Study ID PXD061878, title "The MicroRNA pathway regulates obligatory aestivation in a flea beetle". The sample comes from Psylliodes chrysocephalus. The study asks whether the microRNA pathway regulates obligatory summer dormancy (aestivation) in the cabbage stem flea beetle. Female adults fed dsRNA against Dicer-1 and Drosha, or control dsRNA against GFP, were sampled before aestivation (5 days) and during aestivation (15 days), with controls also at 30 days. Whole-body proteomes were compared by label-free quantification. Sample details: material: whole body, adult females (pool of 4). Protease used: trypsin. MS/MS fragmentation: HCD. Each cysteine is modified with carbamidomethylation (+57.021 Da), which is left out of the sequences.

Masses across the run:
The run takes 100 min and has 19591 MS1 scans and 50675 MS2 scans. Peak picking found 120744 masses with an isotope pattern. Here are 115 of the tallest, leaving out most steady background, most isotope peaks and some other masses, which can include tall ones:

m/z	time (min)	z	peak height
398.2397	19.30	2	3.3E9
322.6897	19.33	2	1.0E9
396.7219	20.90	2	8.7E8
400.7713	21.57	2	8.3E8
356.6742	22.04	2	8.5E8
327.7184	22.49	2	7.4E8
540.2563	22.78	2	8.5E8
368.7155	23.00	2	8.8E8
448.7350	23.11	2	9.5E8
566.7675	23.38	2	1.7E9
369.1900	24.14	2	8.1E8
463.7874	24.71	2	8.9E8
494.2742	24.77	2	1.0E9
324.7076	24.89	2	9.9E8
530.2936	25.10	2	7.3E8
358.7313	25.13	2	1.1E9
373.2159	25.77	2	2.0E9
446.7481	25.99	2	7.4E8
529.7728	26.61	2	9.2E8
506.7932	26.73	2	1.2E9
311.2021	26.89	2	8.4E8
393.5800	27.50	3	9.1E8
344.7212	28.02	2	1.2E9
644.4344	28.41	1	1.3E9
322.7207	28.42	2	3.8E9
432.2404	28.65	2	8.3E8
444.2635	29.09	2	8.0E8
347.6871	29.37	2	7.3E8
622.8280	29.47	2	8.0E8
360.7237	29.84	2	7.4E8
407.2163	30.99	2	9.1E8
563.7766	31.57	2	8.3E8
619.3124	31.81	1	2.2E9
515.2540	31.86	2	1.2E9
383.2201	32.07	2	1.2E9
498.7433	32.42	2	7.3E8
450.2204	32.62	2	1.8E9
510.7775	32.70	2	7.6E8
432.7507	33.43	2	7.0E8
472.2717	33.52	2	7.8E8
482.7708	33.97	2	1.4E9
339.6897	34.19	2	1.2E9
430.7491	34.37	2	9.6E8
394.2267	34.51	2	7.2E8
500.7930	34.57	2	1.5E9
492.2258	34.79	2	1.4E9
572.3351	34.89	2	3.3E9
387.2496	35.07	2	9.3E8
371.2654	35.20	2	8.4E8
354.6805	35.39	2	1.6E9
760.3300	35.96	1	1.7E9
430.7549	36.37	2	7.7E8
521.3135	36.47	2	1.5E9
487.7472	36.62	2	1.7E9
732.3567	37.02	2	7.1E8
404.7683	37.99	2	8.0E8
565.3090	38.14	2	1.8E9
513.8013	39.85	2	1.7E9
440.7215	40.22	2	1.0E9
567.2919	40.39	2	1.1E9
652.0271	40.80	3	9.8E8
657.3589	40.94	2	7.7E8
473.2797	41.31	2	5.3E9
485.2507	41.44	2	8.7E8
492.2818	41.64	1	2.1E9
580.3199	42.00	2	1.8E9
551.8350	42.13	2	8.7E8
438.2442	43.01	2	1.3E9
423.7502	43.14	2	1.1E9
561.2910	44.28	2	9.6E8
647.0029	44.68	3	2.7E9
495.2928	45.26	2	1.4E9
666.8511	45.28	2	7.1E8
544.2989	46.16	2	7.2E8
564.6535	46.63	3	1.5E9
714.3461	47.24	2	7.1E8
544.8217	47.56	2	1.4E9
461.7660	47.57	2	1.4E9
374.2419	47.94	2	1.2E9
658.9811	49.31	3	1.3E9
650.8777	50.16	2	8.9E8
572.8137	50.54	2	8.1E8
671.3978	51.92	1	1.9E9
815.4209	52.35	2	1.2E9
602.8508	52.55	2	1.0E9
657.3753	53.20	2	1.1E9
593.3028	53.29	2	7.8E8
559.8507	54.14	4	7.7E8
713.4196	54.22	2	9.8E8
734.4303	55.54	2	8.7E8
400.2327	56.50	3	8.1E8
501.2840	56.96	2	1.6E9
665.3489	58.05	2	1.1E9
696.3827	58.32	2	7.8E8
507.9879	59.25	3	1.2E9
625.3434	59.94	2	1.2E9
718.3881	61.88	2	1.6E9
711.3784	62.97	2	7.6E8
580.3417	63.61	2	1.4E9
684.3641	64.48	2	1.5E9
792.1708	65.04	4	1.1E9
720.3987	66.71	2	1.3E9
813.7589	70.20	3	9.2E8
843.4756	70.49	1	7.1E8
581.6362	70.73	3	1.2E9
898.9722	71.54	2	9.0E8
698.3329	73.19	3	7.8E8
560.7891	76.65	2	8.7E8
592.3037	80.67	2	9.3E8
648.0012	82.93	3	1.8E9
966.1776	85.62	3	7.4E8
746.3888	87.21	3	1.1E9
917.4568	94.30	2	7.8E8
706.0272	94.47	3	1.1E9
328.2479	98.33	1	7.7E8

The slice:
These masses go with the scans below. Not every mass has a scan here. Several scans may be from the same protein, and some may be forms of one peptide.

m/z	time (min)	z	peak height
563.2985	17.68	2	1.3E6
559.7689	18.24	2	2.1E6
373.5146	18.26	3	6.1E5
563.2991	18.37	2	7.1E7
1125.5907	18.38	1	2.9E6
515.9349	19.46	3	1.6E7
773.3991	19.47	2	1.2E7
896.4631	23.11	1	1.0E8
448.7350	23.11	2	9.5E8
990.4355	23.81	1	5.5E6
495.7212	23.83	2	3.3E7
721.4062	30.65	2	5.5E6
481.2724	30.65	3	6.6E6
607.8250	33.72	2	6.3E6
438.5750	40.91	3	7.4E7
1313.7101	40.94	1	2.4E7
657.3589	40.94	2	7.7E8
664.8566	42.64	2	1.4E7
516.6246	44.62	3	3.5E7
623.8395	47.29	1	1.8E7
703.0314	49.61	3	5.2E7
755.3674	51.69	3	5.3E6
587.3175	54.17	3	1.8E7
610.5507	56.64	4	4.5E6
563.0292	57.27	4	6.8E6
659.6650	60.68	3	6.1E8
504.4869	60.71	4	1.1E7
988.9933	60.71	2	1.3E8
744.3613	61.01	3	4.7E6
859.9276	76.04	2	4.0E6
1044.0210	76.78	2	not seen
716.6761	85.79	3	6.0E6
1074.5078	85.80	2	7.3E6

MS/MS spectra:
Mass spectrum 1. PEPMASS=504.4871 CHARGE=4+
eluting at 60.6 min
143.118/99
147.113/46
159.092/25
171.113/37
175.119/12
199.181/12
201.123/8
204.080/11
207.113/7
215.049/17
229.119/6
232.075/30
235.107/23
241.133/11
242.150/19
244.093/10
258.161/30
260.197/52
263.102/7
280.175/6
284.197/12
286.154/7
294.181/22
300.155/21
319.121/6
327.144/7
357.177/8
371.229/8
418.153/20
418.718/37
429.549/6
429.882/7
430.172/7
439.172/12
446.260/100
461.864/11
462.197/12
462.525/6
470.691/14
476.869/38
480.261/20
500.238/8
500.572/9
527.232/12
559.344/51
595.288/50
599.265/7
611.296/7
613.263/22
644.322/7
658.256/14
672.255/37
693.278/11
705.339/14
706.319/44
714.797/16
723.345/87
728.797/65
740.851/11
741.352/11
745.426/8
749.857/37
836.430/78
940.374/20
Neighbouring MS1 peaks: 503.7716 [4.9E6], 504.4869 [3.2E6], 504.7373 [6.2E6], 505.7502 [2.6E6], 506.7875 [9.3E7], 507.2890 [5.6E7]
Best hit: ACWVPDDKEGFLLGEIK with a calcium ion in place of two protons (+37.947 Da); the site is not settled
ID confidence: 0.90
Other contenders: none close
From: Myosin heavy chain, muscle (PSYICH_LOCUS1747, A0A9P0CBR1)
Interpreted peaks: 147.113 is y1; 159.092 is imm. W; 204.080 is a2; 232.075 is b2; 260.197 is y2; 280.175 is y5²⁺; 284.197 is internal LLG; 300.155 is internal LGE; 371.229 is y3-H2O; 418.153 is b3; 429.549 is y11³⁺; 429.882 is y11³⁺ 13C; 446.260 is y4; 500.238 is y13³⁺; 500.572 is y13³⁺ 13C; 559.344 is y5; 595.288 is y15³⁺; 672.255 is b11²⁺; 728.797 is b12²⁺; 740.851 is y13-H2O²⁺; 741.352 is y13-H2O²⁺ 13C; 749.857 is y13²⁺

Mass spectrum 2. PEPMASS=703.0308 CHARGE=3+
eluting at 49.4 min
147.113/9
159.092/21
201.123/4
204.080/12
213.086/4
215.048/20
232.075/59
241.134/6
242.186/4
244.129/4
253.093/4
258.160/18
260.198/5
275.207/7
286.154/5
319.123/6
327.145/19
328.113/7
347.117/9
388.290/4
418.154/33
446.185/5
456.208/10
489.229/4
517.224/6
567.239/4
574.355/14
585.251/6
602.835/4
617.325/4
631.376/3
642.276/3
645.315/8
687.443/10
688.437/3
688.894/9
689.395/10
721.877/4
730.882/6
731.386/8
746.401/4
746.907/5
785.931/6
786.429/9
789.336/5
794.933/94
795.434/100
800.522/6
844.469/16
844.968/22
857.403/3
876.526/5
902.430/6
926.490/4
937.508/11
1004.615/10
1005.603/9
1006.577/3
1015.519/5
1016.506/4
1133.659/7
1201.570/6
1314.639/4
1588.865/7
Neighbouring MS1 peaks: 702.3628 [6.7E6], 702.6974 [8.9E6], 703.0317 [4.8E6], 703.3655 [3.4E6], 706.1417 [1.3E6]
Best hit: no confident match

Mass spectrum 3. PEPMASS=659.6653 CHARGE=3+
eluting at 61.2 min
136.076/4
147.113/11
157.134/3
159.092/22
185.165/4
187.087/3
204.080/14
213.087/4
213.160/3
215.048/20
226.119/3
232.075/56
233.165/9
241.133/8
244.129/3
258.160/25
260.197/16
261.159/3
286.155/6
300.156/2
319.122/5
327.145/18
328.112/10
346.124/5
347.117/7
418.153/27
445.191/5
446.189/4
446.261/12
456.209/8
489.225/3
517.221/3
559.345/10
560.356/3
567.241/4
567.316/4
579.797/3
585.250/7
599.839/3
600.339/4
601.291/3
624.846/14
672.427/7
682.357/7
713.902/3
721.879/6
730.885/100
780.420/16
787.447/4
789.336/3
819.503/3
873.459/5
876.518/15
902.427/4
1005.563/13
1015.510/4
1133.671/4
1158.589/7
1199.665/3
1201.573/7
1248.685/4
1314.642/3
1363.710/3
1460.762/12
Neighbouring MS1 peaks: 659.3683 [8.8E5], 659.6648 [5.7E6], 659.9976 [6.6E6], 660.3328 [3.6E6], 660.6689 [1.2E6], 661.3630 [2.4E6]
Compared with scan 1, the neutral mass is about 37.95 Da lighter. Shared peaks include scan 1's b2, b3, y1, y2, y4 and y5. Moved by the same mass, divided by the ion's charge: scan 1's y13²⁺ to 730.885.
Best hit: ACWVPDDKEGFLLGEIK
ID confidence: 0.99
Other contenders: none close
From: Myosin heavy chain, muscle (PSYICH_LOCUS1747, A0A9P0CBR1)
Interpreted peaks: 147.113 is y1; 159.092 is imm. W; 204.080 is a2; 213.087 is internal PD; 232.075 is b2; 233.165 is internal FL-CO; 244.129 is internal DK; 258.160 is internal WV-CO; 260.197 is y2; 261.159 is internal FL; 286.155 is internal WV; 300.156 is internal LGE; 319.122 is internal CW-CO; 328.112 is internal PDD; 347.117 is internal CW; 418.153 is b3; 446.261 is y4; 456.209 is internal PDDK; 489.225 is a4; 517.221 is b4; 559.345 is y5; 585.250 is internal PDDKE; 624.846 is y11²⁺; 672.427 is y6; 682.357 is y12²⁺; 721.879 is y13-H2O²⁺; 730.885 is y13²⁺; 780.420 is y14²⁺; 819.503 is y7; 873.459 is y15²⁺; 876.518 is y8; 1005.563 is y9; 1248.685 is y11; 1363.710 is y12; 1460.762 is y13

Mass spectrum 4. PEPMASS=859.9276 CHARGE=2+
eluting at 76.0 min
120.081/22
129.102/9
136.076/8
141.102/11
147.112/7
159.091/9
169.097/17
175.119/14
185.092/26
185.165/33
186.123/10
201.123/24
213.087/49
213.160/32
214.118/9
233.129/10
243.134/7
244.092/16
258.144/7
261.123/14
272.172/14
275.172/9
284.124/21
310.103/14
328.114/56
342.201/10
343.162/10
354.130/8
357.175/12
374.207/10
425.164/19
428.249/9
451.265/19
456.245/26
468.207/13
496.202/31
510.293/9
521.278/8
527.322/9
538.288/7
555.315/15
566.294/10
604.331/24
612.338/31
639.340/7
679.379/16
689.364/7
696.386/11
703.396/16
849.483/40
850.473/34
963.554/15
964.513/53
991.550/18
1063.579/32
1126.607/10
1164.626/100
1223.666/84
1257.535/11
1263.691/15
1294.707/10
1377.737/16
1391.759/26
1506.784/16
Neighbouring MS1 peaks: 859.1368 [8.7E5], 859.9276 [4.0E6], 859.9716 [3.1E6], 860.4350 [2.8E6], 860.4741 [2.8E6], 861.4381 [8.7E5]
Best hit: DPDPAPYLFVSLEQK
ID confidence: 0.90
Other contenders: none close
From: Myosin heavy chain, muscle (PSYICH_LOCUS1747, A0A9P0CBR1)
Interpreted peaks: 120.081 is imm. F; 129.102 is y1-H2O; 136.076 is imm. Y; 141.102 is internal PA-CO; 147.112 is y1; 169.097 is internal PA; 185.092 is a2; 201.123 is internal SL; 213.087 is b2; 233.129 is internal PY-CO; 243.134 is internal LE; 258.144 is y2-NH3; 261.123 is internal PY; 275.172 is y2; 284.124 is internal DPA; 310.103 is b3-H2O; 328.114 is b3; 374.207 is internal PYL; 425.164 is b4; 468.207 is a5; 496.202 is b5; 521.278 is internal PYLF; 604.331 is y5; 612.338 is y10²⁺; 639.340 is y11-NH3²⁺; 689.364 is internal PAPYLF; 696.386 is y12²⁺; 703.396 is y6; 850.473 is y7; 963.554 is y8; 1126.607 is y9; 1223.666 is y10; 1294.707 is y11; 1391.759 is y12; 1506.784 is y13

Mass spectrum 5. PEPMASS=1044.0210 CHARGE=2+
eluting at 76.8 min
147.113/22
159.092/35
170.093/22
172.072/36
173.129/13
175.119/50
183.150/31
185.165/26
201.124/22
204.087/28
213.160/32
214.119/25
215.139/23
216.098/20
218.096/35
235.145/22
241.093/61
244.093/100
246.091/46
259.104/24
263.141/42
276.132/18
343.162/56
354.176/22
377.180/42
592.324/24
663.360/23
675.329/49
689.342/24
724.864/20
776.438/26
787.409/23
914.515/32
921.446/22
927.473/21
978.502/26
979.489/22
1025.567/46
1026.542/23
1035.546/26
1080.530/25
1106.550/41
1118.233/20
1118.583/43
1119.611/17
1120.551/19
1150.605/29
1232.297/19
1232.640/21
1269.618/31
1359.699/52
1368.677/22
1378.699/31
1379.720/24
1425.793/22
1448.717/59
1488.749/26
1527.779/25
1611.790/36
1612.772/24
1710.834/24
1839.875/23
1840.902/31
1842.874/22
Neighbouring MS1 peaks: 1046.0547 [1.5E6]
Best hit: NEVPPHIFAISDGAYVNML
ID confidence: 0.99
Other contenders: none close
From: Myosin heavy chain, muscle (PSYICH_LOCUS1747, A0A9P0CBR1)
Interpreted peaks: 216.098 is a2; 244.093 is b2; 263.141 is y2; 343.162 is b3; 377.180 is y3; 592.324 is internal PPHIF; 663.360 is internal PPHIFA; 689.342 is b13²⁺; 724.864 is b14²⁺; 787.409 is b7; 1118.583 is b10; 1448.717 is b14; 1611.790 is b15; 1710.834 is b16

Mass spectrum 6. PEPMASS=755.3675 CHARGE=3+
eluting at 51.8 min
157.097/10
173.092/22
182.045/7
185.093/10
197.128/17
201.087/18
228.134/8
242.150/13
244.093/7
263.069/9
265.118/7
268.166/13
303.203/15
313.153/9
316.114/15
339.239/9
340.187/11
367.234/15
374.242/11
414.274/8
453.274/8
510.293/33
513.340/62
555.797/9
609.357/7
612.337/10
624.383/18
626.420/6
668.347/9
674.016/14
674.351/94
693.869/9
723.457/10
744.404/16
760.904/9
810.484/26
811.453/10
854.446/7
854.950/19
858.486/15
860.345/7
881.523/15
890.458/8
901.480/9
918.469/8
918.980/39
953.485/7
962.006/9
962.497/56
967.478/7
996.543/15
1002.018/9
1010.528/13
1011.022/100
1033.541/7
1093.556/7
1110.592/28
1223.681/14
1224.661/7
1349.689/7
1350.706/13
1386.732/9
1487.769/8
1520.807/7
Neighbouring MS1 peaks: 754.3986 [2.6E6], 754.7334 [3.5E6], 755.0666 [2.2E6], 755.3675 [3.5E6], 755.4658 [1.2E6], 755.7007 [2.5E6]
Best hit: AEDM[Oxidation]SNLTYLNDASVLHNLK
ID confidence: 0.99
Other contenders: none close
From: Myosin heavy chain, muscle (PSYICH_LOCUS1747, A0A9P0CBR1)
Interpreted peaks: 173.092 is a2; 201.087 is b2; 316.114 is b3; 374.242 is y3; 555.797 is y10²⁺; 612.337 is y11²⁺; 624.383 is y5; 693.869 is y12²⁺; 723.457 is y6; 744.404 is y13²⁺; 810.484 is y7; 860.345 is b8-H2O; 881.523 is y8; 901.480 is y16²⁺; 996.543 is y9; 1093.556 is y10-NH3; 1110.592 is y10; 1223.681 is y11; 1386.732 is y12; 1487.769 is y13

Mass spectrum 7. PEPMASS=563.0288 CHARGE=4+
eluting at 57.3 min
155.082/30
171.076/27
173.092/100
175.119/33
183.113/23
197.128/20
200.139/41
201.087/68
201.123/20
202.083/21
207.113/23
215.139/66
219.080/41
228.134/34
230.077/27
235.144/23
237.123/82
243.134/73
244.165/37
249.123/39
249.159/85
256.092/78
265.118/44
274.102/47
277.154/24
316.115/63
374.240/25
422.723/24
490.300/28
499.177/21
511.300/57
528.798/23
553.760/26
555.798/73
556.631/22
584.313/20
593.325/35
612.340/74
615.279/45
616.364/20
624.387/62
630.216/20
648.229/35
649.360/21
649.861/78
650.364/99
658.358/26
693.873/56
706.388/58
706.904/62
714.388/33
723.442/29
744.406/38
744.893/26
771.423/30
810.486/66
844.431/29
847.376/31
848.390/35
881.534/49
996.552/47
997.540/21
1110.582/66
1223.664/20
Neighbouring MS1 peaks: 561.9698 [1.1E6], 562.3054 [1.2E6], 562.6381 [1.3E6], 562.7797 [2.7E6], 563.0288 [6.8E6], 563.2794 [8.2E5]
Best hit: AEDMSNLTYLNDASVLHNLK picked at isotope +1
ID confidence: 0.99
Other contenders: none close
From: Myosin heavy chain, muscle (PSYICH_LOCUS1747, A0A9P0CBR1)
Interpreted peaks: 173.092 is a2; 201.087 is b2; 256.092 is internal DAS-H2O; 274.102 is internal DAS; 316.115 is b3; 374.240 is y3; 511.300 is y4; 555.798 is y10²⁺; 612.340 is y11²⁺; 624.387 is y5; 630.216 is b6-H2O; 648.229 is b6; 693.873 is y12²⁺; 723.442 is y6; 744.406 is y13²⁺; 810.486 is y7; 881.534 is y8; 996.552 is y9; 1110.582 is y10; 1223.664 is y11

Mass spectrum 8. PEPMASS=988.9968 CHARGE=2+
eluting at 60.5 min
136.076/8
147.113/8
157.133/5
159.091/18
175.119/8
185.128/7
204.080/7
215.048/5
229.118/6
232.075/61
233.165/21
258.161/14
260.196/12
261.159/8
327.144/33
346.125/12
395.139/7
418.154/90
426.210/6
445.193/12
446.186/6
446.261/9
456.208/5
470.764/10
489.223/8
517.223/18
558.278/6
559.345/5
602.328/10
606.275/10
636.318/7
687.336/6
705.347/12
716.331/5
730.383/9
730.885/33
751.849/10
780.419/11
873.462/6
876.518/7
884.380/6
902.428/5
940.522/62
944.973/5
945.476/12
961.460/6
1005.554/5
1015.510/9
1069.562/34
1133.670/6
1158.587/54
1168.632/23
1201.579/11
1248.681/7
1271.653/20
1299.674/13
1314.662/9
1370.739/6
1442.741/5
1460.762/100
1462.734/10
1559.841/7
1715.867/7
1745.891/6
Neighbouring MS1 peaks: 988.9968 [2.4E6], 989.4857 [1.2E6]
Same neutral mass as scan 3, at another charge. Shared peaks include scan 3's y5, y8, y9, y11, y13, y13²⁺, y14²⁺ and y15²⁺.
Best hit: ACWVPDDKEGFLLGEIK
ID confidence: 0.99
Other contenders: none close
From: Myosin heavy chain, muscle (PSYICH_LOCUS1747, A0A9P0CBR1)
Interpreted peaks: 147.113 is y1; 159.091 is imm. W; 204.080 is a2; 232.075 is b2; 233.165 is internal FL-CO; 260.196 is y2; 261.159 is internal FL; 418.154 is b3; 446.186 is internal CWV; 446.261 is y4; 456.208 is internal PDDK; 517.223 is b4; 559.345 is y5; 730.885 is y13²⁺; 780.419 is y14²⁺; 873.462 is y15²⁺; 876.518 is y8; 1005.554 is y9; 1248.681 is y11; 1442.741 is y13-H2O; 1460.762 is y13; 1559.841 is y14

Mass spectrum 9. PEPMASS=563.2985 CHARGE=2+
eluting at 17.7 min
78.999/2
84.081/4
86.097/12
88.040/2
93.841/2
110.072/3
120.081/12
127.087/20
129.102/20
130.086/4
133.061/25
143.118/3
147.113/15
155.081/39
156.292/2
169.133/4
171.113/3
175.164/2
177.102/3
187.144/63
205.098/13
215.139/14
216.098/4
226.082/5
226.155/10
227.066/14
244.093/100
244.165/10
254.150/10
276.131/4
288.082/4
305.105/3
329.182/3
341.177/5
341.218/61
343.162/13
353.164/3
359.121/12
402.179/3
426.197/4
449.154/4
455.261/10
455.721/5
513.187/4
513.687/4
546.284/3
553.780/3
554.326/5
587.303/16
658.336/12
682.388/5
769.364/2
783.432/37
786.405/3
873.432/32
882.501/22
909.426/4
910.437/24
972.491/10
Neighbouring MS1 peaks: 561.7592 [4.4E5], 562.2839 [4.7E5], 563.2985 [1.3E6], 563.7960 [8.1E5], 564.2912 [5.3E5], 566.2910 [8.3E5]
Best hit: DQVTQVNPPK
ID confidence: 0.99
Other contenders: none close
From: Myosin heavy chain, muscle (PSYICH_LOCUS1747, A0A9P0CBR1)
Interpreted peaks: 84.081 is imm. K-NH3; 88.040 is a1; 129.102 is y1-H2O; 130.086 is y1-NH3; 147.113 is y1; 216.098 is a2; 226.082 is b2-H2O; 226.155 is y2-H2O; 227.066 is b2-NH3; 244.093 is b2; 244.165 is y2; 329.182 is internal QVT; 341.218 is y3; 343.162 is b3; 426.197 is b4-H2O; 455.261 is y4; 554.326 is y5; 682.388 is y6; 783.432 is y7; 882.501 is y8

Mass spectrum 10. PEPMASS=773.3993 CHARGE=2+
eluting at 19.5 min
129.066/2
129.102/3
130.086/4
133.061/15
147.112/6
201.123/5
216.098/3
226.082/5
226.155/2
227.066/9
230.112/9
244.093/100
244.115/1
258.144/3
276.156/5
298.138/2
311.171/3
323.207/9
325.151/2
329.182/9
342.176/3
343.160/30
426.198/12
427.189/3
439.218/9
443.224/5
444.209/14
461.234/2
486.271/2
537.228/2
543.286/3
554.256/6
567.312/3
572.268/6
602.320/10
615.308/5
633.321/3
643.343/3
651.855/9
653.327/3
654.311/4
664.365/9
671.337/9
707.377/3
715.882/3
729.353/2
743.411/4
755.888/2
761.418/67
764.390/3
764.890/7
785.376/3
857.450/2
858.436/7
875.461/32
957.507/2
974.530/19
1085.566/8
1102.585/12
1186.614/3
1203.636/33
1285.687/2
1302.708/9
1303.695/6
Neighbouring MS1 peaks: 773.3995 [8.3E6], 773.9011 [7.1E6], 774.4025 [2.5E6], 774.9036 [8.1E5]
Against scan 9, the neutral mass is about 420.20 Da heavier. Recurring here: scan 9's b2, b3 and y1. Moved by the same mass: scan 9's y2 to 664.365 (y5 here), y3 to 761.418 (y6 here), y4 to 875.461 (y7 here), y5 to 974.530 (y8 here), y6 to 1102.585 (y9 here).
Best hit: DQVTQVNPPKYEK
ID confidence: 0.99
Other contenders: none close
From: Myosin heavy chain, muscle (PSYICH_LOCUS1747, A0A9P0CBR1)
Interpreted peaks: 129.102 is y1-H2O; 130.086 is y1-NH3; 147.112 is y1; 201.123 is internal VT; 216.098 is a2; 226.082 is b2-H2O; 226.155 is internal PK; 227.066 is b2-NH3; 230.112 is internal TQ; 244.093 is b2; 258.144 is y2-H2O; 276.156 is y2; 311.171 is internal VNP; 323.207 is internal PPK; 325.151 is b3-H2O; 329.182 is internal QVT; 342.176 is internal QVN; 343.160 is b3; 426.198 is b4-H2O; 439.218 is y3; 443.224 is internal TQVN; 444.209 is b4; 486.271 is internal PPKY; 543.286 is y9-NH3²⁺; 554.256 is b5-H2O; 567.312 is y4; 572.268 is b5; 602.320 is y10²⁺; 643.343 is y11-NH3²⁺; 651.855 is y11²⁺; 653.327 is b6-H2O; 654.311 is b6-NH3; 664.365 is y5; 671.337 is b6; 707.377 is y12-NH3²⁺; 715.882 is y12²⁺; 743.411 is y6-H2O; 761.418 is y6; 764.390 is prec-H2O²⁺; 764.890 is prec-NH3²⁺; 785.376 is b7; 857.450 is y7-H2O; 858.436 is y7-NH3; 875.461 is y7; 957.507 is y8-NH3; 974.530 is y8; 1085.566 is y9-NH3; 1102.585 is y9; 1186.614 is y10-NH3; 1203.636 is y10; 1285.687 is y11-NH3; 1302.708 is y11

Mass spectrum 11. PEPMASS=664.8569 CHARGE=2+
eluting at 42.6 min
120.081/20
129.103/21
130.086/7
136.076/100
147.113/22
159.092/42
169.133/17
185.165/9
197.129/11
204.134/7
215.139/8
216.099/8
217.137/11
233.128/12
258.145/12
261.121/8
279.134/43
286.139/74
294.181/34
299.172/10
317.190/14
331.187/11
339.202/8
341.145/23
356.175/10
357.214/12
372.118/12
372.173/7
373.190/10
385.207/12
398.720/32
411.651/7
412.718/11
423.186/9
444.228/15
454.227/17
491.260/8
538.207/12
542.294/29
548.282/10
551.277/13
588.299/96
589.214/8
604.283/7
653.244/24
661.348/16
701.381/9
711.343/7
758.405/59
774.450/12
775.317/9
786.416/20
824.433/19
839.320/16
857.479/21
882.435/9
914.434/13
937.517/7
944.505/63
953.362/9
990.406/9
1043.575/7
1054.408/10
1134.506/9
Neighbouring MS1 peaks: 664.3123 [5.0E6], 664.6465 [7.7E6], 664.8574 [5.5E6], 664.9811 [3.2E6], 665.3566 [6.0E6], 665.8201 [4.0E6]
Best hit: GDLVSVGLPGGETK
ID confidence: 0.99
Other contenders: none close
From: Myosin heavy chain, muscle (PSYICH_LOCUS1747, A0A9P0CBR1)
Interpreted peaks: 129.103 is y1-H2O; 130.086 is y1-NH3; 147.113 is y1; 258.145 is a3; 286.139 is b3; 341.145 is internal PGGE; 357.214 is a4; 385.207 is b4; 454.227 is b5-H2O; 588.299 is y6; 701.381 is y7; 758.405 is y8; 857.479 is y9; 944.505 is y10; 1043.575 is y11

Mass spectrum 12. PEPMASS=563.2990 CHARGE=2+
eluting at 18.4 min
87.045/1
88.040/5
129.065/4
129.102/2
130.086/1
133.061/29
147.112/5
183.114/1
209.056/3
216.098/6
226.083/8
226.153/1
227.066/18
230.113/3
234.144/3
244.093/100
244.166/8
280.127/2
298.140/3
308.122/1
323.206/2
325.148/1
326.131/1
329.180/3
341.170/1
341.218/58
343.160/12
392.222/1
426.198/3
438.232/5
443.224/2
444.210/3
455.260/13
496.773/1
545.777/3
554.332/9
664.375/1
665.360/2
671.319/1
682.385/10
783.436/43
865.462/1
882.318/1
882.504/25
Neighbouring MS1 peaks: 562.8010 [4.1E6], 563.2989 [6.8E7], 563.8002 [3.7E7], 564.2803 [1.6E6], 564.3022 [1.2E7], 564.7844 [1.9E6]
Same precursor as scan 9. Recurring here: scan 9's y1, y2, y3, y4, y5, y6, y7 and y8.
Best hit: DQVTQVNPPK
ID confidence: 0.99
Other contenders: none close
From: Myosin heavy chain, muscle (PSYICH_LOCUS1747, A0A9P0CBR1)
Interpreted peaks: 88.040 is a1; 129.102 is y1-H2O; 130.086 is y1-NH3; 147.112 is y1; 216.098 is a2; 226.083 is b2-H2O; 226.153 is y2-H2O; 227.066 is b2-NH3; 230.113 is internal TQ; 244.093 is b2; 244.166 is y2; 323.206 is y3-H2O; 325.148 is b3-H2O; 326.131 is b3-NH3; 329.180 is internal QVT; 341.218 is y3; 343.160 is b3; 392.222 is y7²⁺; 426.198 is b4-H2O; 438.232 is y4-NH3; 443.224 is internal TQVN; 444.210 is b4; 455.260 is y4; 496.773 is y9-H2O²⁺; 554.332 is y5; 665.360 is y6-NH3; 682.385 is y6; 783.436 is y7; 882.504 is y8

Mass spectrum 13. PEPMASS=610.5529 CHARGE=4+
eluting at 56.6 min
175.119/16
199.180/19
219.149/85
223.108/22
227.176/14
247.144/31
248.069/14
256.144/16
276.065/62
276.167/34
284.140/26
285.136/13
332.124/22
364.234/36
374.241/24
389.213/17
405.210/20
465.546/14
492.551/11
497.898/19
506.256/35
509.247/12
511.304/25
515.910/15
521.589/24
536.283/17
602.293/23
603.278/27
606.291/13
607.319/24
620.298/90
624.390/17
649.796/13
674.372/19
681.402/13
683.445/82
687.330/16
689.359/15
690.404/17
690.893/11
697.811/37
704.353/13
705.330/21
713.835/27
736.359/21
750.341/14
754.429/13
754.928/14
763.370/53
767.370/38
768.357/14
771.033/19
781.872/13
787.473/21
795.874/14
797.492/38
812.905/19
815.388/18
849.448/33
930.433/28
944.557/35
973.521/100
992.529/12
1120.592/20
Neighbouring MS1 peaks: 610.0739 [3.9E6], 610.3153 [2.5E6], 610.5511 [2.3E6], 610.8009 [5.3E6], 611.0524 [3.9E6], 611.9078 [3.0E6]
Best hit: no peptide assigned

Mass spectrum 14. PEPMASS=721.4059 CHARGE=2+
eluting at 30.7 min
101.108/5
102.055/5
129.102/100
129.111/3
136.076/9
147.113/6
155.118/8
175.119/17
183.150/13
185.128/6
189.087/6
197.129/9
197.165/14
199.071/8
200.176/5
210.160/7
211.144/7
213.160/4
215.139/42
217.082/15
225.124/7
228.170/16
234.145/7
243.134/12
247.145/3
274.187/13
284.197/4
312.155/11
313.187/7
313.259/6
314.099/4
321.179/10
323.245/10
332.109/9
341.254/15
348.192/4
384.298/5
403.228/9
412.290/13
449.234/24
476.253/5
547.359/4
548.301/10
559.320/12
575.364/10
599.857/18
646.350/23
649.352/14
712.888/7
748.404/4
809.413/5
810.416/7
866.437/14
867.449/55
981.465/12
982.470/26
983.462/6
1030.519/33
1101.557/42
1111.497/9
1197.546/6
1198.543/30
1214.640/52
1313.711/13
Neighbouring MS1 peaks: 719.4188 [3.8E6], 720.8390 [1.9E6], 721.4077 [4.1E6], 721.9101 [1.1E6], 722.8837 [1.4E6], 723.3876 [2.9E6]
Best hit: KVIAYFATVGASSK
ID confidence: 0.99
Other contenders: none close
From: Myosin heavy chain, muscle (PSYICH_LOCUS1747, A0A9P0CBR1)
Interpreted peaks: 101.108 is a1; 129.102 is y1-H2O; 136.076 is imm. Y; 147.113 is y1; 185.128 is internal IA; 200.176 is a2; 210.160 is b2-H2O; 211.144 is b2-NH3; 213.160 is internal VI; 228.170 is b2; 234.145 is y2; 284.197 is internal VIA; 313.259 is a3; 321.179 is y3; 323.245 is b3-H2O; 341.254 is b3; 348.192 is internal IAY; 384.298 is a4; 412.290 is b4; 449.234 is y5; 548.301 is y6; 649.352 is y7; 712.888 is prec-NH3²⁺; 867.449 is y9; 1030.519 is y10; 1101.557 is y11; 1214.640 is y12; 1313.711 is y13
Further peaks fit a co-eluting peptide: ELSEDGYSGVEVR/2 at m/z 720.34, with 175.119 is y1; 243.134 is b2; 274.187 is y2; 403.228 is y3; 559.320 is y5; 646.350 is y6; 809.413 is y7; 866.437 is y8; 981.465 is y9

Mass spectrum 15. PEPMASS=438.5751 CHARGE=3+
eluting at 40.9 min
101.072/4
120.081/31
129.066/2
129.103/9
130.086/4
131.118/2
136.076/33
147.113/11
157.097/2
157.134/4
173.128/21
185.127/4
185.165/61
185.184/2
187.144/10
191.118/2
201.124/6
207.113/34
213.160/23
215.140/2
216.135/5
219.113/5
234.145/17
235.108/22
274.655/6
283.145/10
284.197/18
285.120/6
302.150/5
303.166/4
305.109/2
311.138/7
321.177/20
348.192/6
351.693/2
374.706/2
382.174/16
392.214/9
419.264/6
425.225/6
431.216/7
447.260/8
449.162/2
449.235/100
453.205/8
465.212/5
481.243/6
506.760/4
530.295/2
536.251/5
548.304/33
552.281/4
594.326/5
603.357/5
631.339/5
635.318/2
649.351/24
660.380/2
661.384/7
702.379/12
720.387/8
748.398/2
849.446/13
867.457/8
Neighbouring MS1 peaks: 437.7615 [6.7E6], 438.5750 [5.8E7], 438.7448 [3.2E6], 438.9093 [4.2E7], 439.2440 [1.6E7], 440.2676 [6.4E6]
Compared with scan 14, the neutral mass is about 128.09 Da lighter. Shared peaks include that scan's y1, y2, y3, y5, y6, y7 and y9. Moved by the same mass: scan 14's b3 to 213.160 (b2 here), b4 to 284.197 (b3 here).
Best hit: VIAYFATVGASSK
ID confidence: 0.99
Other contenders: none close
From: Myosin heavy chain, muscle (PSYICH_LOCUS1747, A0A9P0CBR1)
Interpreted peaks: 101.072 is internal GA-CO; 120.081 is imm. F; 129.066 is internal GA; 129.103 is y1-H2O; 130.086 is y1-NH3; 136.076 is imm. Y; 147.113 is y1; 157.097 is internal VG; 157.134 is internal IA-CO; 173.128 is internal TV-CO; 185.127 is internal IA; 185.165 is a2; 191.118 is internal FA-CO; 201.124 is internal TV; 207.113 is internal AY-CO; 213.160 is b2; 216.135 is y2-H2O; 219.113 is internal FA; 234.145 is y2; 235.108 is internal AY; 274.655 is y6²⁺; 283.145 is internal YF-CO; 284.197 is b3; 303.166 is y3-H2O; 311.138 is internal YF; 321.177 is y3; 348.192 is internal IAY; 351.693 is y8-H2O²⁺; 382.174 is internal AYF; 392.214 is y4; 419.264 is a4; 425.225 is y9-H2O²⁺; 447.260 is b4; 449.235 is y5; 506.760 is y10-H2O²⁺; 530.295 is y6-H2O; 548.304 is y6; 594.326 is b5; 631.339 is y7-H2O; 649.351 is y7; 702.379 is y8-H2O; 720.387 is y8; 748.398 is b7-H2O; 849.446 is y9-H2O; 867.457 is y9

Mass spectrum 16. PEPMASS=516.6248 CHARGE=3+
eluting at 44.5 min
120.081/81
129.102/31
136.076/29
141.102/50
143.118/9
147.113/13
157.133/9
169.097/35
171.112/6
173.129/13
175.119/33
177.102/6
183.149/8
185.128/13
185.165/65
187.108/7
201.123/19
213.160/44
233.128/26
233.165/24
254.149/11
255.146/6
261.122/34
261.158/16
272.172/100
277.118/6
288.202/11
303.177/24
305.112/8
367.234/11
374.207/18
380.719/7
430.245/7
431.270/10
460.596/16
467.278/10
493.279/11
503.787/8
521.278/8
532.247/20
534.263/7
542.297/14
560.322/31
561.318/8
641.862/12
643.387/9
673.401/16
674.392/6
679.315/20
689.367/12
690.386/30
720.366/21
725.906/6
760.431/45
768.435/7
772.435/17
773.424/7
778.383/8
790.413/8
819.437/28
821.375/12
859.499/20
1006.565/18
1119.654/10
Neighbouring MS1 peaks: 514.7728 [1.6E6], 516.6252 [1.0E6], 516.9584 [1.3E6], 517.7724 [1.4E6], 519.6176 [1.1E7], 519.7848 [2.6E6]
Best hit: PAPYLFVSLEQKR
ID confidence: 0.99
Other contenders: none close
From: Myosin heavy chain, muscle (PSYICH_LOCUS1747, A0A9P0CBR1)
Interpreted peaks: 120.081 is imm. F; 136.076 is imm. Y; 141.102 is a2; 169.097 is b2; 175.119 is y1; 374.207 is internal PYL; 380.719 is y6²⁺; 431.270 is y3; 460.596 is y11³⁺; 503.787 is y8²⁺; 521.278 is internal PYLF; 542.297 is b5; 641.862 is y10²⁺; 673.401 is y5; 689.367 is b6; 690.386 is y11²⁺; 725.906 is y12²⁺; 760.431 is y6; 859.499 is y7; 1006.565 is y8; 1119.654 is y9

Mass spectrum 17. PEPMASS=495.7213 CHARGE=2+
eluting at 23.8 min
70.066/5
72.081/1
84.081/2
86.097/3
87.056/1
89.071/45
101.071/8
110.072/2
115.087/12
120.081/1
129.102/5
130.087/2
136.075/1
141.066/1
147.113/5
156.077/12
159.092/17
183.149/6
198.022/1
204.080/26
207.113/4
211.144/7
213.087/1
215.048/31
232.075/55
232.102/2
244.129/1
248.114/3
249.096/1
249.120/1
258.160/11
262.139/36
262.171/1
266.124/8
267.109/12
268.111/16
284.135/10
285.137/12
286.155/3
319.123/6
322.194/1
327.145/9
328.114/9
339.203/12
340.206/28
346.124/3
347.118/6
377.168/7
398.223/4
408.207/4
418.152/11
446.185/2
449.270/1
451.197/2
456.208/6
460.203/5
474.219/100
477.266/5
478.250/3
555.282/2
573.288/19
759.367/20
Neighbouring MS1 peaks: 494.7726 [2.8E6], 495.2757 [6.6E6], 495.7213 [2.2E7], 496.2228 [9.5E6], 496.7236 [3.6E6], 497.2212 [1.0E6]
Against scan 3, the neutral mass is about 986.55 Da lighter. Recurring here: that scan's b2, b3 and y1. Shifted by that mass: scan 3's y11 to 262.139 (y2 here), y12 to 377.168 (y3 here), y13 to 474.219 (y4 here).
Best hit: ACWVPDDK
ID confidence: 0.99
Other contenders: none close
From: Myosin heavy chain, muscle (PSYICH_LOCUS1747, A0A9P0CBR1)
Interpreted peaks: 70.066 is imm. P; 72.081 is imm. V; 84.081 is imm. K-NH3; 129.102 is y1-H2O; 130.087 is y1-NH3; 147.113 is y1; 159.092 is imm. W; 204.080 is a2; 213.087 is internal PD; 232.075 is b2; 244.129 is y2-H2O; 258.160 is internal WV-CO; 262.139 is y2; 286.155 is internal WV; 319.123 is internal CW-CO; 328.114 is internal PDD; 347.118 is internal CW; 377.168 is y3; 418.152 is b3; 446.185 is internal CWV; 451.197 is y7-H2O²⁺; 456.208 is y4-H2O; 460.203 is y7²⁺; 474.219 is y4; 555.282 is y5-H2O; 573.288 is y5; 759.367 is y6

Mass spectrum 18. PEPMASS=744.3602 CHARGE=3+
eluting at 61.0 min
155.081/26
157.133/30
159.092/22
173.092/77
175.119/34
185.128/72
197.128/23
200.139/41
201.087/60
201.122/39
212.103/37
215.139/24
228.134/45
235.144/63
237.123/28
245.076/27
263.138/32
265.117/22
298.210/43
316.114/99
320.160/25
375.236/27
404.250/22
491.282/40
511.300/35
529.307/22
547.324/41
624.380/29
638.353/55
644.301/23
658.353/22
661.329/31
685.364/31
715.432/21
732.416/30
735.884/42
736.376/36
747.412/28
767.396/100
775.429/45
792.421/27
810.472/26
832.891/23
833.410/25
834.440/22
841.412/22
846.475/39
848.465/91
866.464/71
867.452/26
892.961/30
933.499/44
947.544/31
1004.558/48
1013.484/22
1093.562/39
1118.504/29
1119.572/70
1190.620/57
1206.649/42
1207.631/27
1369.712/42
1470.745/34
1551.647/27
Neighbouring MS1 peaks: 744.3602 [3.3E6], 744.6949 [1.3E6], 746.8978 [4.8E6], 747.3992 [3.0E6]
Compared with scan 6, the neutral mass is about 33.02 Da lighter. Shared peaks include that scan's b2, b3, y5 and y7.
Best hit: AEDMSNLTYLN[Ammonia-loss]DASVLHNLK
ID confidence: 0.70
Other contenders: anything else (prob. 0.30)
From: Myosin heavy chain, muscle (PSYICH_LOCUS1747, A0A9P0CBR1), if the peptide is right
Interpreted peaks: 173.092 is a2; 201.087 is b2; 316.114 is b3; 491.282 is internal LTYL; 511.300 is y4; 624.380 is y5; 685.364 is y12²⁺; 735.884 is y13²⁺; 792.421 is y14²⁺; 810.472 is y7; 892.961 is y16²⁺; 1093.562 is y10; 1206.649 is y11; 1369.712 is y12; 1470.745 is y13

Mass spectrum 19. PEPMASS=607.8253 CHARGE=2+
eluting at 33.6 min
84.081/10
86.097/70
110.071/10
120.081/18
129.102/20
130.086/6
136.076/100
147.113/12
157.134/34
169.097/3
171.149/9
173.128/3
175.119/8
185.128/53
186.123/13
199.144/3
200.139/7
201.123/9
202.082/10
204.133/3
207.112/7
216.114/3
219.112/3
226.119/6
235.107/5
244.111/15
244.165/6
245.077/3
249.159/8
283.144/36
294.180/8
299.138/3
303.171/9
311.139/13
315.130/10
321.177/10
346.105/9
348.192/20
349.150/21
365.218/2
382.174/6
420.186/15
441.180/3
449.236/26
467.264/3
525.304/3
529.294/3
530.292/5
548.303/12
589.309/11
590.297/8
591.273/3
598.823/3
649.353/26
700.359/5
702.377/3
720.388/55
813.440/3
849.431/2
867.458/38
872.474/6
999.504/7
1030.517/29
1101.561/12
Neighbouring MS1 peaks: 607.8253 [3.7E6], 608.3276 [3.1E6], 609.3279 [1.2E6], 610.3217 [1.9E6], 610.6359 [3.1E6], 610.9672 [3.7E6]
Against scan 15, the neutral mass is about 99.07 Da lighter. Shared peaks include that scan's y1, y3, y5, y6, y7, y8 and y9. Shifted by that mass: that scan's b3 to 185.128 (b2 here), b4 to 348.192 (b3 here).
Best hit: IAYFATVGASSK
ID confidence: 0.99
Other contenders: none close
From: Myosin heavy chain, muscle (PSYICH_LOCUS1747, A0A9P0CBR1)
Interpreted peaks: 84.081 is imm. K-NH3; 86.097 is imm. L/I; 120.081 is imm. F; 129.102 is y1-H2O; 130.086 is y1-NH3; 136.076 is imm. Y; 147.113 is y1; 157.134 is a2; 173.128 is internal TV-CO; 185.128 is b2; 201.123 is internal TV; 207.112 is internal AY-CO; 219.112 is internal FA; 235.107 is internal AY; 283.144 is internal YF-CO; 311.139 is internal YF; 321.177 is y3; 348.192 is b3; 382.174 is internal AYF; 449.236 is y5; 530.292 is y6-H2O; 548.303 is y6; 598.823 is prec-H2O²⁺; 649.353 is y7; 702.377 is y8-H2O; 720.388 is y8; 867.458 is y9; 1030.517 is y10; 1101.561 is y11

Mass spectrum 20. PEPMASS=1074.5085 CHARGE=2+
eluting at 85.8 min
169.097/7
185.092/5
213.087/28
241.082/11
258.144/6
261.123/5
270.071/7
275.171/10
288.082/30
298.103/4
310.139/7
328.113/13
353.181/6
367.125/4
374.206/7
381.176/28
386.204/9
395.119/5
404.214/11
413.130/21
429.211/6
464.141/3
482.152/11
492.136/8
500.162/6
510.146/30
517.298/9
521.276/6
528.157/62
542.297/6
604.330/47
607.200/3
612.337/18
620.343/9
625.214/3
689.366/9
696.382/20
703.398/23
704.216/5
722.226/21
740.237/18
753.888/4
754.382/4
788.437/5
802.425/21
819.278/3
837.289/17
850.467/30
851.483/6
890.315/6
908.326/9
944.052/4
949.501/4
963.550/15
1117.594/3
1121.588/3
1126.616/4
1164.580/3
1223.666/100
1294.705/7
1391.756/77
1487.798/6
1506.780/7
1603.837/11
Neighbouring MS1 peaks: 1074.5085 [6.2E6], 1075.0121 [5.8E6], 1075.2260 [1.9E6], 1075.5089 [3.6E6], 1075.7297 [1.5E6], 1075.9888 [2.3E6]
Compared with scan 4, this peptide measures about 429.16 Da heavier. Recurring here: scan 4's y8, y9, y10, y10²⁺, y11, y12, y12²⁺ and y13.
Best hit: QEGDDPDPAPYLFVSLEQK
ID confidence: 0.99
Other contenders: none close
From: Myosin heavy chain, muscle (PSYICH_LOCUS1747, A0A9P0CBR1)
Interpreted peaks: 169.097 is internal PA; 185.092 is internal DP-CO; 213.087 is internal DP; 241.082 is b2-NH3; 258.144 is y2-NH3; 261.123 is internal PY; 275.171 is y2; 288.082 is internal GDD; 298.103 is b3-NH3; 310.139 is internal PDP; 328.113 is internal DDP; 374.206 is internal PYL; 381.176 is internal PDPA; 386.204 is y3-H2O; 404.214 is y3; 413.130 is b4-NH3; 429.211 is internal PAPY; 517.298 is y4; 521.276 is internal PYLF; 528.157 is b5-NH3; 542.297 is internal PAPYL; 604.330 is y5; 612.337 is y10²⁺; 620.343 is internal PYLFV; 625.214 is b6-NH3; 689.366 is internal PAPYLF; 696.382 is y12²⁺; 703.398 is y6; 740.237 is b7-NH3; 753.888 is y13²⁺; 802.425 is y14²⁺; 837.289 is b8-NH3; 850.467 is y7; 908.326 is b9-NH3; 963.550 is y8; 1126.616 is y9; 1223.666 is y10; 1294.705 is y11; 1391.756 is y12; 1506.780 is y13; 1603.837 is y14

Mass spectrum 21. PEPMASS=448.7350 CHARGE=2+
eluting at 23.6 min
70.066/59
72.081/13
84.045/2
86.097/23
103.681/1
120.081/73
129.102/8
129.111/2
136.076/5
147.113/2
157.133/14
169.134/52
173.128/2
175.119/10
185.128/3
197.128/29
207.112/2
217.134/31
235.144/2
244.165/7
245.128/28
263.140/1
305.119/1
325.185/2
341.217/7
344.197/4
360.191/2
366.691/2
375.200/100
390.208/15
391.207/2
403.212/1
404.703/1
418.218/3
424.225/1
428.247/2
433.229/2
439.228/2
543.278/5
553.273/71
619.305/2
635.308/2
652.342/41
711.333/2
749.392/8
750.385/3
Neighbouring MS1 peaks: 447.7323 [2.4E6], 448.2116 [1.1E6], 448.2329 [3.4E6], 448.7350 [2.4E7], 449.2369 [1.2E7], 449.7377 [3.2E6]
Best hit: FPVYTNR
ID confidence: 0.99
Other contenders: none close
From: Myosin heavy chain, muscle (PSYICH_LOCUS1747, A0A9P0CBR1)
Interpreted peaks: 70.066 is imm. P; 72.081 is imm. V; 120.081 is imm. F; 136.076 is imm. Y; 169.134 is internal PV-CO; 175.119 is y1; 197.128 is internal PV; 217.134 is a2; 235.144 is internal VY-CO; 245.128 is b2; 263.140 is internal VY; 344.197 is b3; 360.191 is internal PVY; 366.691 is y6-NH3²⁺; 375.200 is y6²⁺; 390.208 is y3; 553.273 is y4; 635.308 is y5-NH3; 652.342 is y5; 749.392 is y6

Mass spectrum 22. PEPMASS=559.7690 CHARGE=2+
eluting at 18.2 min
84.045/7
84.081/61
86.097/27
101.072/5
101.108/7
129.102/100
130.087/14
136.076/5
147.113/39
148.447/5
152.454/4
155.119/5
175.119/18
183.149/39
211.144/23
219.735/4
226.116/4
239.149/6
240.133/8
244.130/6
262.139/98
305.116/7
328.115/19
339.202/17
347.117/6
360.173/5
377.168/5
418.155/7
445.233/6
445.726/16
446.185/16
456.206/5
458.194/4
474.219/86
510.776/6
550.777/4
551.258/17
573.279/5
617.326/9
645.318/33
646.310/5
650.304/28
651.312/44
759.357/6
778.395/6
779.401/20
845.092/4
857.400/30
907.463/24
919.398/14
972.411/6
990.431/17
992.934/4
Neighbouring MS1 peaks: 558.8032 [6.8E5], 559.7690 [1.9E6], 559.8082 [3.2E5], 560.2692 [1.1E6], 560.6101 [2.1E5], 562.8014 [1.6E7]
Relative to scan 17, this peptide measures about 128.10 Da heavier. Shared peaks include scan 17's y1, y2, y3, y4, y5 and y6. Moved by the same mass: that scan's b2 to 360.173 (b3 here).
Best hit: KACWVPDDK
ID confidence: 0.99
Other contenders: none close
From: Myosin heavy chain, muscle (PSYICH_LOCUS1747, A0A9P0CBR1)
Interpreted peaks: 84.081 is imm. K-NH3; 101.108 is a1; 129.102 is y1-H2O; 130.087 is y1-NH3; 147.113 is y1; 244.130 is y2-H2O; 262.139 is y2; 328.115 is internal PDD; 347.117 is internal CW; 360.173 is b3; 377.168 is y3; 418.155 is internal ACW; 446.185 is internal CWV; 456.206 is y4-H2O; 474.219 is y4; 551.258 is prec-NH3²⁺; 573.279 is y5; 617.326 is a5; 645.318 is b5; 759.357 is y6; 857.400 is b7; 919.398 is y7; 972.411 is b8; 990.431 is y8

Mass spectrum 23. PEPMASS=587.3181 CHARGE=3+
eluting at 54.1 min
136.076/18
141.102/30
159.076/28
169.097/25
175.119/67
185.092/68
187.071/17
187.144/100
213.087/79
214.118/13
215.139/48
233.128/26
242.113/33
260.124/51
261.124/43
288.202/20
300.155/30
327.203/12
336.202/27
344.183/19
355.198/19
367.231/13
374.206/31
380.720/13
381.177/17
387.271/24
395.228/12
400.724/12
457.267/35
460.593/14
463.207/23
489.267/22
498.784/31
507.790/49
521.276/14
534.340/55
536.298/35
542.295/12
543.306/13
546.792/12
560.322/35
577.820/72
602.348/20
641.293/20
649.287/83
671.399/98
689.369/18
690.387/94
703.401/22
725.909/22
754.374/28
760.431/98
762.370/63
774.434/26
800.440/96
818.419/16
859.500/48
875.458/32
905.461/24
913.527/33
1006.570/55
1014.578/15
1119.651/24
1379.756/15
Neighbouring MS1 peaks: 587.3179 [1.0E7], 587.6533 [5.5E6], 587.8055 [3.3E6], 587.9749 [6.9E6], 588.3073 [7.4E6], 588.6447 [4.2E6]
Relative to scan 16, the neutral mass is about 212.08 Da heavier. The peaks in common include that scan's y1, y6, y6²⁺, y7, y8, y9, y11²⁺ and y12²⁺. Moved by the same mass: scan 16's b2 to 381.177 (b4 here), b5 to 754.374 (b7 here).
Best hit: PDPAPYLFVSLEQKR
ID confidence: 0.99
Other contenders: none close
From: Myosin heavy chain, muscle (PSYICH_LOCUS1747, A0A9P0CBR1)
Interpreted peaks: 136.076 is imm. Y; 175.119 is y1; 185.092 is a2; 213.087 is b2; 374.206 is internal PYL; 380.720 is y6²⁺; 381.177 is b4; 521.276 is internal PYLF; 542.295 is internal PAPYL; 641.293 is b6; 689.369 is internal PAPYLF; 690.387 is y11²⁺; 725.909 is y12²⁺; 754.374 is b7; 760.431 is y6; 774.434 is y13²⁺; 859.500 is y7; 1006.570 is y8; 1119.651 is y9; 1379.756 is y11

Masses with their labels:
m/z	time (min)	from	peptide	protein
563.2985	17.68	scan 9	DQVTQVNPPK	Myosin heavy chain, muscle (A0A9P0CBR1)
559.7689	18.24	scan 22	KACWVPDDK	Myosin heavy chain, muscle (A0A9P0CBR1)
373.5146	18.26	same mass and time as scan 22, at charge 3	KACWVPDDK	Myosin heavy chain, muscle (A0A9P0CBR1)
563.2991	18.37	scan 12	DQVTQVNPPK	Myosin heavy chain, muscle (A0A9P0CBR1)
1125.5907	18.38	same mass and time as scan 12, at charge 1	DQVTQVNPPK	Myosin heavy chain, muscle (A0A9P0CBR1)
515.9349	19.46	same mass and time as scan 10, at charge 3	DQVTQVNPPKYEK	Myosin heavy chain, muscle (A0A9P0CBR1)
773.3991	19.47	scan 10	DQVTQVNPPKYEK	Myosin heavy chain, muscle (A0A9P0CBR1)
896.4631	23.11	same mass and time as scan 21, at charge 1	FPVYTNR	Myosin heavy chain, muscle (A0A9P0CBR1)
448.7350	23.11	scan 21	FPVYTNR	Myosin heavy chain, muscle (A0A9P0CBR1)
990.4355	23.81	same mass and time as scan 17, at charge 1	ACWVPDDK	Myosin heavy chain, muscle (A0A9P0CBR1)
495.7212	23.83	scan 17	ACWVPDDK	Myosin heavy chain, muscle (A0A9P0CBR1)
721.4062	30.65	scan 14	KVIAYFATVGASSK	Myosin heavy chain, muscle (A0A9P0CBR1)
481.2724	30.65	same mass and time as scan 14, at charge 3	KVIAYFATVGASSK	Myosin heavy chain, muscle (A0A9P0CBR1)
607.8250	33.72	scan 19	IAYFATVGASSK	Myosin heavy chain, muscle (A0A9P0CBR1)
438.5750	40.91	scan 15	VIAYFATVGASSK	Myosin heavy chain, muscle (A0A9P0CBR1)
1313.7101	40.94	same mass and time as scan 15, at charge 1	VIAYFATVGASSK	Myosin heavy chain, muscle (A0A9P0CBR1)
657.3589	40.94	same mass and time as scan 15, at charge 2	VIAYFATVGASSK	Myosin heavy chain, muscle (A0A9P0CBR1)
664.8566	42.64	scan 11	GDLVSVGLPGGETK	Myosin heavy chain, muscle (A0A9P0CBR1)
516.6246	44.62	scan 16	PAPYLFVSLEQKR	Myosin heavy chain, muscle (A0A9P0CBR1)
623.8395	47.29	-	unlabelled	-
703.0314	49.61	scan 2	unlabelled	-
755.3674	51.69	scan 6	AEDM[Oxidation]SNLTYLNDASVLHNLK	Myosin heavy chain, muscle (A0A9P0CBR1)
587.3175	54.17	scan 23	PDPAPYLFVSLEQKR	Myosin heavy chain, muscle (A0A9P0CBR1)
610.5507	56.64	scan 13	unlabelled	-
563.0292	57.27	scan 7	AEDMSNLTYLNDASVLHNLK picked at isotope +1	Myosin heavy chain, muscle (A0A9P0CBR1)
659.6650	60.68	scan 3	ACWVPDDKEGFLLGEIK	Myosin heavy chain, muscle (A0A9P0CBR1)
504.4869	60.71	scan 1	ACWVPDDKEGFLLGEIK with a calcium ion in place of two protons (+37.947 Da); the site is not settled	Myosin heavy chain, muscle (A0A9P0CBR1)
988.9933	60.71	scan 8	ACWVPDDKEGFLLGEIK	Myosin heavy chain, muscle (A0A9P0CBR1)
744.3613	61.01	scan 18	AEDMSNLTYLN[Ammonia-loss]DASVLHNLK (uncertain)	Myosin heavy chain, muscle (A0A9P0CBR1), if the peptide is right
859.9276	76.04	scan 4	DPDPAPYLFVSLEQK	Myosin heavy chain, muscle (A0A9P0CBR1)
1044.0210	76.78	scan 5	NEVPPHIFAISDGAYVNML	Myosin heavy chain, muscle (A0A9P0CBR1)
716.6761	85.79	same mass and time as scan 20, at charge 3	QEGDDPDPAPYLFVSLEQK	Myosin heavy chain, muscle (A0A9P0CBR1)
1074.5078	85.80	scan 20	QEGDDPDPAPYLFVSLEQK	Myosin heavy chain, muscle (A0A9P0CBR1)

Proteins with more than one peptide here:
- Scans 1, 3, 4, 5, 6, 7, 8, 9, 10, 11, 12, 14, 15, 16, 17, 19, 20, 21, 22 and 23: 16 peptides of Myosin heavy chain, muscle (PSYICH_LOCUS1747, A0A9P0CBR1). These scans cover residues 7-26, 37-54, 58-71, 76-108, 133-139, 150-168 and 192-205 of its 1962 residues. Scan 18 may belong here too.